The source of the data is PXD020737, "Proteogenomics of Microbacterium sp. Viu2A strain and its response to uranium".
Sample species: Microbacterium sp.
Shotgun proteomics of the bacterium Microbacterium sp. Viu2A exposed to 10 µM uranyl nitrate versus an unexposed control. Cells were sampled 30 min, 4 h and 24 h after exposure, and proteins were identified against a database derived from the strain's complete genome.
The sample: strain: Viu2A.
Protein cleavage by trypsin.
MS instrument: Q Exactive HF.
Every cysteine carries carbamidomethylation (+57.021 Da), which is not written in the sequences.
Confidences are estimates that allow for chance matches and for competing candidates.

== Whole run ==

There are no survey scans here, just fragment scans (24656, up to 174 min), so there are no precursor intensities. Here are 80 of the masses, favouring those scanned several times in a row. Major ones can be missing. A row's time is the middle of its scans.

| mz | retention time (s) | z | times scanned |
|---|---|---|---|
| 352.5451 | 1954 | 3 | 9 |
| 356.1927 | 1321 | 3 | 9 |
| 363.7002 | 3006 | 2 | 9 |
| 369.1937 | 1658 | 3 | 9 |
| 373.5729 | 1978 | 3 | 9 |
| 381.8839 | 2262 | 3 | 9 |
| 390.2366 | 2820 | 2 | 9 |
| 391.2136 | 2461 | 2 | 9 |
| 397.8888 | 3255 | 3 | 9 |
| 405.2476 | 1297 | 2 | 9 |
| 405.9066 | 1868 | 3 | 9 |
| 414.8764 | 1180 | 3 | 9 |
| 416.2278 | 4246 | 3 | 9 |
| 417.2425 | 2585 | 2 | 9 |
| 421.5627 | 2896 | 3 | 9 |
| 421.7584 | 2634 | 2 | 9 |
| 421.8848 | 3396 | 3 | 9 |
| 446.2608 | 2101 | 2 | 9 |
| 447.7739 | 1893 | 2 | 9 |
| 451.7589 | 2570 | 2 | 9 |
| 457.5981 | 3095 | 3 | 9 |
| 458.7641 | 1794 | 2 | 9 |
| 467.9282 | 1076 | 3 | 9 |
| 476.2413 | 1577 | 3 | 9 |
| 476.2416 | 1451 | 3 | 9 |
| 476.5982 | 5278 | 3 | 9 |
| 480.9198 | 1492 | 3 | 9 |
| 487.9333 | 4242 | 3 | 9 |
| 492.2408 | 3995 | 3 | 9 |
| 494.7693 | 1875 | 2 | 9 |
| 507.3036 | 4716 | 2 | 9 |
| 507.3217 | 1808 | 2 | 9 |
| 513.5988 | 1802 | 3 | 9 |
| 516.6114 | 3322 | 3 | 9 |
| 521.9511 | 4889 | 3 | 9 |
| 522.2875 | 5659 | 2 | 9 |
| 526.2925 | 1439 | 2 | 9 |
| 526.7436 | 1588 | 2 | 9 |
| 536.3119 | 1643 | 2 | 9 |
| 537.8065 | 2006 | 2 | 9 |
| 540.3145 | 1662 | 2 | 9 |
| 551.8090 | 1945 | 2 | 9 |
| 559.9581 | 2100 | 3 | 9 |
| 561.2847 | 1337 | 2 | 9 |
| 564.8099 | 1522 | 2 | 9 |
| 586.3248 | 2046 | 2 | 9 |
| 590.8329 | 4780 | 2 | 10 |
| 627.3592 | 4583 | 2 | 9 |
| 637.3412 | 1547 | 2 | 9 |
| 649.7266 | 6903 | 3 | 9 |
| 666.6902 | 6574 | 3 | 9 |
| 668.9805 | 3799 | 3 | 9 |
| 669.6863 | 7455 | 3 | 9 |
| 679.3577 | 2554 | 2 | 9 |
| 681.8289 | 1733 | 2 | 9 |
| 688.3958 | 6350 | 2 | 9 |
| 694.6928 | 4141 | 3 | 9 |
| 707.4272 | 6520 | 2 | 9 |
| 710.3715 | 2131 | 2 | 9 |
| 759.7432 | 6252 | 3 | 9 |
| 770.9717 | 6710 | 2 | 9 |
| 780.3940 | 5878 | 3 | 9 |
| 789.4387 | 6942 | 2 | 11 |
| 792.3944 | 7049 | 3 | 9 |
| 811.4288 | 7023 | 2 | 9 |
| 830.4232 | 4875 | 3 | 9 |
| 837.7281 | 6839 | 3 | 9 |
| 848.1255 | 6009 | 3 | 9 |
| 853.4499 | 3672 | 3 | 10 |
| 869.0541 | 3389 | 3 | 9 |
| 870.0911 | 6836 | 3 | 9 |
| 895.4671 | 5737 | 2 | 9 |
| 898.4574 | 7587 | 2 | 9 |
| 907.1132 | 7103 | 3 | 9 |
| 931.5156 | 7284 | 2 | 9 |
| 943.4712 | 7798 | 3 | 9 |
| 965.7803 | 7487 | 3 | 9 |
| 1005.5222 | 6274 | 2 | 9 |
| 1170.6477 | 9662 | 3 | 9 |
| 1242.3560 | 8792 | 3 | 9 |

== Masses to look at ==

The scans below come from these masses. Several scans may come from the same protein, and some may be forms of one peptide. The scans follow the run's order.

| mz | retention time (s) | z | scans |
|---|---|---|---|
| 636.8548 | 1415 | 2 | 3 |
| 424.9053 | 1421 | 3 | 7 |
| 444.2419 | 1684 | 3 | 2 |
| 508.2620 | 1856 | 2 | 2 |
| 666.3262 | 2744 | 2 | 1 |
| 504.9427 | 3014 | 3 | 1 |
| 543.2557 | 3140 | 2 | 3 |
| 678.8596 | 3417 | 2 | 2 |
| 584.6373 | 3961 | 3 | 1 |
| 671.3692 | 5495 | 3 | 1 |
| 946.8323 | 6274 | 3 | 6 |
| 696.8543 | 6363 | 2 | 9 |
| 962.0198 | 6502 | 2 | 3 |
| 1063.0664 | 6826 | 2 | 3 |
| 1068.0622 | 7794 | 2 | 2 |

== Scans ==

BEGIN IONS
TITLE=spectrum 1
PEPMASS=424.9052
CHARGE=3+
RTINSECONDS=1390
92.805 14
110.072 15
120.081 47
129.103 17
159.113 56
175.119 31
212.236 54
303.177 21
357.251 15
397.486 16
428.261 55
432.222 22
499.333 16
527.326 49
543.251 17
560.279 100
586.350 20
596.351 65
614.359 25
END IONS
Assignments:
175.119 → y1 +R
303.177 → y2 +Q
432.222 → y3 +E
560.279 → y4 +Q
428.261 → b4
527.326 → b5 +V
614.359 → b6 +S
543.251 → y4-NH3
596.351 → b6-H2O
499.333 → a5
Matches:
1) RITGVSVQEQR - 99%
Protein: 30S ribosomal protein S18 (rpsR, A0ACD4B6I2, Microbacterium maritypicum)

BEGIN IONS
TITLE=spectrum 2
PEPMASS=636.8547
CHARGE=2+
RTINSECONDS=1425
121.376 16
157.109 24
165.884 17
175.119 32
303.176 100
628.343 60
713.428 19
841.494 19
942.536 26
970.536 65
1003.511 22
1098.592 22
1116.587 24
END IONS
Assignments:
175.119 → y1 +R
303.176 → y2 +Q
1003.511 → y9
1116.587 → y10 +I
713.428 → b7
841.494 → b8 +Q
970.536 → b9 +E
1098.592 → b10 +Q
157.109 → y1-H2O
942.536 → a9
628.343 → precursor-NH3^2
Matches:
1) RITGVSVQEQR - 99%
Protein: 30S ribosomal protein S18 (rpsR, A0ACD4B6I2, Microbacterium maritypicum)

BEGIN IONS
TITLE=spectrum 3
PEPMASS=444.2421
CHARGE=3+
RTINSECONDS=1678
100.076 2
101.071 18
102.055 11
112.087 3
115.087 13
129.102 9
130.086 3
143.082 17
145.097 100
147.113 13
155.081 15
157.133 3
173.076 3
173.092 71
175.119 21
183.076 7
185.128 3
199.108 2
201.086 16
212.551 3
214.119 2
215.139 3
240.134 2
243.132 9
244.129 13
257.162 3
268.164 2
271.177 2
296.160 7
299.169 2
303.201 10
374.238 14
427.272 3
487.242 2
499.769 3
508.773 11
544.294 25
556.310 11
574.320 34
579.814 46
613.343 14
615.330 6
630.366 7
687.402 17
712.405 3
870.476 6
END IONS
Assignments:
175.119 → y1 +R
630.366 → y5
508.773 → y9^2
544.294 → y10^2 +A
579.814 → y11^2 +A
615.330 → y12^2 +A
173.092 → b2 +TA
244.129 → b3 +A
427.272 → y3-NH3
613.343 → y5-NH3
712.405 → y6-NH3
870.476 → y8-NH3
499.769 → y9-H2O^2
155.081 → b2-H2O
145.097 → a2
115.087 → int. AA-CO
143.082 → int. AA
214.119 → int. AAA
215.139 → int. EL-CO
243.132 → int. EL
102.055 → immonium E
112.087 → immonium R-NH3
Matches:
1) TAAAEGTVGELRR - 99%
Protein: Phosphoenolpyruvate carboxykinase [GTP] (pckG, A0AAD3X5A3, Microbacterium maritypicum)
Probably mixed in: EALEAAGVK (2+, m/z 444.25): y1 147.113, b2 201.086, y3 303.201, y4 374.238, y6 574.320, y7 687.402

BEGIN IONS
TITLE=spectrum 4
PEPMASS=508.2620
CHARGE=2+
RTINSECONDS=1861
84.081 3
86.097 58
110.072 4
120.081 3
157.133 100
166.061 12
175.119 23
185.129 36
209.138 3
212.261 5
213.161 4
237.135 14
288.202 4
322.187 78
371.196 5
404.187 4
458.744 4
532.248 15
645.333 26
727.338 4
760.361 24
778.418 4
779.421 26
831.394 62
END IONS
Assignments:
175.119 → y1 +R
404.187 → y3 +ND
532.248 → y4 +Q
645.333 → y5 +I
760.361 → y6 +D
831.394 → y7 +A
185.129 → b2 +AI
371.196 → b4 +AD
157.133 → a2
86.097 → immonium L/I
Matches:
1) AIADIQNDR - 99%
Protein: Phosphoenolpyruvate carboxylase (ppc, A0A4Y4BB56, Microbacterium maritypicum)

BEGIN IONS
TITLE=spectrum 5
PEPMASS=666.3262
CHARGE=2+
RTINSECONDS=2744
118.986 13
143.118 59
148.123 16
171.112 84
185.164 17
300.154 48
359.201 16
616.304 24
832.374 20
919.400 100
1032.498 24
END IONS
Assignments:
359.201 → y3 +SPR
616.304 → y6 +AAD
832.374 → y8 +SE
919.400 → y9 +S
1032.498 → y10 +I
171.112 → b2 +GL
300.154 → b3 +E
143.118 → a2
Matches:
1) GLEISSEAADSPR - 99%
Protein: Aspartate carbamoyltransferase catalytic subunit (NMQ05_08820, A0ACD4BAG2, Microbacterium maritypicum)

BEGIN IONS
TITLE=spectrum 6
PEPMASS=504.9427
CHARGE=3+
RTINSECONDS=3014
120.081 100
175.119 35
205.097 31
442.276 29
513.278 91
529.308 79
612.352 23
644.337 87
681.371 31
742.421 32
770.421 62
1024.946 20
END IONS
Assignments:
175.119 → y1 +R
442.276 → y4 +PIG
529.308 → y5 +S
644.337 → y6 +D
513.278 → b5
612.352 → b6 +V
770.421 → b8 +SA
681.371 → b7-H2O
742.421 → a8
Matches:
1) RIAGDVSAVDSPIGR - 99%
Protein: Phosphoenolpyruvate carboxykinase [GTP] (pckG, A0AAD3X5A3, Microbacterium maritypicum)

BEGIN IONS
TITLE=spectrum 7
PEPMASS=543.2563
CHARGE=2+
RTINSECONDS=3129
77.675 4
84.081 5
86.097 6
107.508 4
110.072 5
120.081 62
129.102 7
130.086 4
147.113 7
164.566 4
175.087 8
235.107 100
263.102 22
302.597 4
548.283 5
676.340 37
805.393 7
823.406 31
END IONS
Assignments:
147.113 → y1 +K
548.283 → y4 +HTY
676.340 → y6 +GA
823.406 → y7 +F
263.102 → b2 +DF
129.102 → y1-H2O
130.086 → y1-NH3
805.393 → y7-H2O
235.107 → a2
84.081 → immonium K-NH3
110.072 → immonium H
120.081 → immonium F
Matches:
1) DFFGAHTYK - 99%
Protein: 6-phosphogluconate dehydrogenase, decarboxylating (gndA, A0AAJ5VDA5, Microbacterium maritypicum)

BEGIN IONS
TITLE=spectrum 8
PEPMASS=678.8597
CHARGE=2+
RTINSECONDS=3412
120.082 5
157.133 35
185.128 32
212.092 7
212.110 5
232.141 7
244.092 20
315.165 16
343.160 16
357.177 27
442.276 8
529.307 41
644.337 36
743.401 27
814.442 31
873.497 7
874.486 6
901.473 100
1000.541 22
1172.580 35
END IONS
Against scan 6, the neutral mass is about 156.10 Da lighter. The peaks in common include that scan's y4, y5 and y6. Moved by the same mass: that scan's b5 to 357.177 (b4 here).
Assignments:
232.141 → y2 +GR
442.276 → y4 +PI
529.307 → y5 +S
644.337 → y6 +D
743.401 → y7 +V
814.442 → y8 +A
901.473 → y9 +S
1000.541 → y10 +V
1172.580 → y12 +GD
185.128 → b2 +IA
357.177 → b4 +GD
157.133 → a2
244.092 → int. AGD
343.160 → int. AGDV
Matches:
1) IAGDVSAVDSPIGR - 99%
Protein: Phosphoenolpyruvate carboxykinase [GTP] (pckG, A0AAD3X5A3, Microbacterium maritypicum)

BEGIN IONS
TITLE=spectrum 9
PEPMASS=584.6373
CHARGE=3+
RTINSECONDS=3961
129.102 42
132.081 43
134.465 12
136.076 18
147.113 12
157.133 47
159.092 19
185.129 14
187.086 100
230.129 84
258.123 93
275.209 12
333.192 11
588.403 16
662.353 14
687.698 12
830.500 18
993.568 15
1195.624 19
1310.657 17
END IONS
Assignments:
147.113 → y1 +K
275.209 → y2 +K
588.403 → y5 +VTL
830.500 → y7 +NQ
993.568 → y8 +Y
1195.624 → y10 +SD
1310.657 → y11 +D
258.123 → b2 +AW
129.102 → y1-H2O
230.129 → a2
157.133 → int. LA-CO
185.129 → int. LA
136.076 → immonium Y
159.092 → immonium W
Matches:
1) AWLADSDYNQVTLKK - 99%
Protein: Glycosyl transferase (F6W70_07770, A0AAD4A058, Microbacterium maritypicum)

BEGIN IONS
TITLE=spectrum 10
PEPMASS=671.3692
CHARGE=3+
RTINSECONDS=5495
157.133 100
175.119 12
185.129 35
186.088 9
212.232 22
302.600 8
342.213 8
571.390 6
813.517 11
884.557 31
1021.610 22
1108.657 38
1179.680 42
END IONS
Assignments:
175.119 → y1 +R
571.390 → y5
813.517 → y7 +EI
884.557 → y8 +A
1021.610 → y9 +H
1108.657 → y10 +S
1179.680 → y11 +A
185.129 → b2 +AL
157.133 → a2
186.088 → int. GGA
Matches:
1) ALGGASGGYVASHAEIVALLR - 90%
Protein: 2-amino-3-ketobutyrate coenzyme A ligase (kbl, A0AAD3X5W5, Microbacterium maritypicum)

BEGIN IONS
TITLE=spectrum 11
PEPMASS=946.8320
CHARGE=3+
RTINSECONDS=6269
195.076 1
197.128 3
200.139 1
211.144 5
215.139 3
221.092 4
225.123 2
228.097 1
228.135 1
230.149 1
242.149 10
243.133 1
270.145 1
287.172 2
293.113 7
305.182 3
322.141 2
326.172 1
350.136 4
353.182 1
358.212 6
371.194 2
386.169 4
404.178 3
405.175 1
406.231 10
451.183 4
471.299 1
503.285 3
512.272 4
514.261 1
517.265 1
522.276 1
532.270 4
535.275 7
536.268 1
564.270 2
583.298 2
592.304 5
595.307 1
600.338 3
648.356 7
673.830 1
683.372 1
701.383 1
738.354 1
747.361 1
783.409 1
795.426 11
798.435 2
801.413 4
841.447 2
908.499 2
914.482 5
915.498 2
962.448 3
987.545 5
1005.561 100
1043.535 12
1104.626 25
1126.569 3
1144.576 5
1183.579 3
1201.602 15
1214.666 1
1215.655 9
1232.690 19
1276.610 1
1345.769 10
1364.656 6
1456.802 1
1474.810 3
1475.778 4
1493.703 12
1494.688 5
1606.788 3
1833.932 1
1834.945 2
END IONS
Assignments:
305.182 → y3 +GTK
406.231 → y4 +T
535.275 → y5 +E
648.356 → y6 +L
795.426 → y7 +F
908.499 → y8 +L
1005.561 → y9 +P
503.285 → y9^2
1104.626 → y10 +V
1232.690 → y11 +Q
1345.769 → y12 +I
1474.810 → y13 +E
404.178 → b5
532.270 → b6 +K
801.413 → b9 +PAT
914.482 → b10 +L
1043.535 → b11 +E
522.276 → b11^2
1144.576 → b12 +T
1201.602 → b13 +G
1364.656 → b14 +Y
1493.703 → b15 +E
747.361 → b15^2
1606.788 → b16 +I
1833.932 → b18 +QV
230.149 → y2-H2O
287.172 → y3-H2O
517.265 → y5-H2O
987.545 → y9-H2O
1214.666 → y11-H2O
1215.655 → y11-NH3
1456.802 → y13-H2O
228.097 → b3-H2O
386.169 → b5-H2O
514.261 → b6-H2O
783.409 → b9-H2O
1126.569 → b12-H2O
1183.579 → b13-H2O
592.304 → b13-H2O^2
673.830 → b14-H2O^2
738.354 → b15-H2O^2
197.128 → int. VP
200.139 → int. QV-CO
211.144 → int. PL
215.139 → int. TL
221.092 → int. GY
225.123 → int. LE-H2O
228.135 → int. QV
242.149 → int. IQ
243.133 → int. LE
270.145 → int. PAT
293.113 → int. YE
322.141 → int. TGY
350.136 → int. GYE
353.182 → int. EIQ-H2O
358.212 → int. PLF
371.194 → int. EIQ
451.183 → int. ETGY
471.299 → int. PLFL
512.272 → int. PATLE
600.338 → int. PLFLE
701.383 → int. PLFLET
1834.945 → b18+i
Matches:
1) SSAGTKPATLETGYEIQVPLFLETGTK - 99%
Protein: Elongation factor P (efp, A0ACD4BA82, Microbacterium maritypicum)

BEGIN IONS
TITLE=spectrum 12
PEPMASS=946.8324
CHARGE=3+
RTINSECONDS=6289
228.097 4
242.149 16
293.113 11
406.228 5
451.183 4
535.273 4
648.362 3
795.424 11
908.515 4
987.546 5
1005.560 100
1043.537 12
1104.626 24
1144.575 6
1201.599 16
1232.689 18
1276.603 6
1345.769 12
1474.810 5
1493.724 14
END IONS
The same precursor as scan 11 and at about the same time. Shared peaks include scan 11's y6, y7, y8, y9, y10, y11, y12 and y13.
Assignments:
406.228 → y4
535.273 → y5 +E
648.362 → y6 +L
795.424 → y7 +F
908.515 → y8 +L
1005.560 → y9 +P
1104.626 → y10 +V
1232.689 → y11 +Q
1345.769 → y12 +I
1474.810 → y13 +E
1043.537 → b11
1144.575 → b12 +T
1201.599 → b13 +G
1493.724 → b15 +YE
987.546 → y9-H2O
228.097 → b3-H2O
242.149 → int. IQ
293.113 → int. YE
451.183 → int. ETGY
Matches:
1) SSAGTKPATLETGYEIQVPLFLETGTK - 99%
Protein: Elongation factor P (efp, A0ACD4BA82, Microbacterium maritypicum)

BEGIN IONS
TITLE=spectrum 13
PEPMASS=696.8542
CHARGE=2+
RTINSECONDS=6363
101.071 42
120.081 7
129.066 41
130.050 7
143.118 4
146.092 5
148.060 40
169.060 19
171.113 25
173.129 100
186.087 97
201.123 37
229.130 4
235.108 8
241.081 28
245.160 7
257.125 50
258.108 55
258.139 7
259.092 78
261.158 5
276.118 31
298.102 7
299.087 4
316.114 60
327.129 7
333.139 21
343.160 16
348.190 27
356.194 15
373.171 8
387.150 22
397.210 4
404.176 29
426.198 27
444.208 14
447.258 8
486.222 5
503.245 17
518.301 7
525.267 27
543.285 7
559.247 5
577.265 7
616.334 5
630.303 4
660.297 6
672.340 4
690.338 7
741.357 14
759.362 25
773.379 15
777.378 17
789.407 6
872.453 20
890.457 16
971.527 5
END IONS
Assignments:
148.060 → y1 +E
276.118 → y2 +Q
333.139 → y3 +G
404.176 → y4 +A
503.245 → y5 +V
616.334 → y6 +I
201.123 → b2 +TV
373.171 → b4 +GD
444.208 → b5 +A
630.303 → b7 +VS
777.378 → b8 +F
890.457 → b9 +I
130.050 → y1-H2O
258.108 → y2-H2O
259.092 → y2-NH3
316.114 → y3-NH3
387.150 → y4-NH3
486.222 → y5-NH3
426.198 → b5-H2O
525.267 → b6-H2O
759.362 → b8-H2O
872.453 → b9-H2O
971.527 → b10-H2O
173.129 → a2
129.066 → int. AG
143.118 → int. AV-CO
171.113 → int. AV
186.087 → int. GQ
235.108 → int. SF
257.125 → int. AGQ
261.158 → int. FI
343.160 → int. VGDA
348.190 → int. SFI
356.194 → int. VAGQ
447.258 → int. VSFI
101.071 → immonium Q
120.081 → immonium F
Matches:
1) TVGDAVSFIVAGQE - 99%
Protein: Acyl carrier protein (NMQ05_08230, A0ACD4BAD9, Microbacterium maritypicum)

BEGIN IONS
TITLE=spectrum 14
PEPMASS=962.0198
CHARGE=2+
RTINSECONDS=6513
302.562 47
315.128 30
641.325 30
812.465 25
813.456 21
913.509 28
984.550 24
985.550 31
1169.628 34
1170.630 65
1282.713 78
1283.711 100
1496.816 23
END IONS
Assignments:
812.465 → y8
913.509 → y9 +T
984.550 → y10 +A
1169.628 → y12 +NA
1282.713 → y13 +L
315.128 → b3 +DAQ
641.325 → b6 +LNV
1283.711 → y13+i
Matches:
1) DAQLNVLNAATPLLGEGAR - 90%
Protein: SDR family NAD(P)-dependent oxidoreductase (F6W70_08195, A0AAD4A0A2, Microbacterium maritypicum)

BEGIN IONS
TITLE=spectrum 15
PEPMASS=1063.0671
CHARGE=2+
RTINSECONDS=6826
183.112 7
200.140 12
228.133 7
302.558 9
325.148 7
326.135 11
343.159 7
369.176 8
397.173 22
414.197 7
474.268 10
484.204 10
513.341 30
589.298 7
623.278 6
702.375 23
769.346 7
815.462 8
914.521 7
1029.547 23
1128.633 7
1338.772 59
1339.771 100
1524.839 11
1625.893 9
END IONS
Assignments:
474.268 → y5
589.298 → y6 +D
702.375 → y7 +L
815.462 → y8 +I
914.521 → y9 +V
1029.547 → y10 +D
1128.633 → y11 +V
1338.772 → y13 +PL
228.133 → b2 +QV
343.159 → b3 +D
414.197 → b4 +A
325.148 → b3-H2O
326.135 → b3-NH3
397.173 → b4-NH3
484.204 → b5-NH3
769.346 → b8-H2O
200.140 → a2
Matches:
1) QVDASTGQPLVDVILDQAGAK - 90%
Protein: 6-phosphogluconate dehydrogenase, decarboxylating (gndA, A0AAJ5VDA5, Microbacterium maritypicum)

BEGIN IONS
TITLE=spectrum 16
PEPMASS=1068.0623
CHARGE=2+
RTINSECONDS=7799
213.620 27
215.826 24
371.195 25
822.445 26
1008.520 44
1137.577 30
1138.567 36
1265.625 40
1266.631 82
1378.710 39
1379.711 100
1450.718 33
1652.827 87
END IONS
Assignments:
822.445 → y8
1008.520 → y9 +W
1137.577 → y10 +E
1265.625 → y11 +Q
1378.710 → y12 +L
371.195 → int. LQE
Matches:
1) ILDAATTALQEWGYGLASVR - 90%
Protein: 2-amino-3-ketobutyrate coenzyme A ligase (kbl, A0AAD3X5W5, Microbacterium maritypicum)

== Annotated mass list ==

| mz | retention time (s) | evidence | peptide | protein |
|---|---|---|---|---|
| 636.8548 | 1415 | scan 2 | RITGVSVQEQR | rpsR |
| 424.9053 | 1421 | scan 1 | RITGVSVQEQR | rpsR |
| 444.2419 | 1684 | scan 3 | TAAAEGTVGELRR | pckG |
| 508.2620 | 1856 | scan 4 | AIADIQNDR | ppc |
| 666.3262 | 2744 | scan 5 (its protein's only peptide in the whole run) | GLEISSEAADSPR | Aspartate carbamoyltransferase catalytic subunit (A0ACD4BAG2) (rests on one peptide) |
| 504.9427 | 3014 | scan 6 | RIAGDVSAVDSPIGR | pckG |
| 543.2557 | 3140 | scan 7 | DFFGAHTYK | gndA |
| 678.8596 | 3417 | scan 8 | IAGDVSAVDSPIGR | pckG |
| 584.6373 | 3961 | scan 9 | AWLADSDYNQVTLKK | Glycosyl transferase (A0AAD4A058) |
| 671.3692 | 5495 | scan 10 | ALGGASGGYVASHAEIVALLR | kbl |
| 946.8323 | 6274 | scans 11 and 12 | SSAGTKPATLETGYEIQVPLFLETGTK | efp |
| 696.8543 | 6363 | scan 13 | TVGDAVSFIVAGQE | Acyl carrier protein (A0ACD4BAD9) |
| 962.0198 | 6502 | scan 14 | DAQLNVLNAATPLLGEGAR | SDR family NAD(P)-dependent oxidoreductase (A0AAD4A0A2) |
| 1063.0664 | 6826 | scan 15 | QVDASTGQPLVDVILDQAGAK | gndA |
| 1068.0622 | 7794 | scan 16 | ILDAATTALQEWGYGLASVR | kbl |

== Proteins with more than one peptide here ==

- Scans 3, 6 and 8: 3 peptides of Phosphoenolpyruvate carboxykinase [GTP] (pckG, A0AAD3X5A3, Microbacterium maritypicum). These scans cover residues 461-473 and 540-554 of its 620 residues.
- Scans 7 and 15: 2 peptides of 6-phosphogluconate dehydrogenase, decarboxylating (gndA, A0AAJ5VDA5, Microbacterium maritypicum). These scans cover residues 243-263 and 449-457 of its 482 residues.
- Scans 10 and 16: 2 peptides of 2-amino-3-ketobutyrate coenzyme A ligase (kbl, A0AAD3X5W5, Microbacterium maritypicum). These scans cover residues 60-79 and 242-262 of its 392 residues.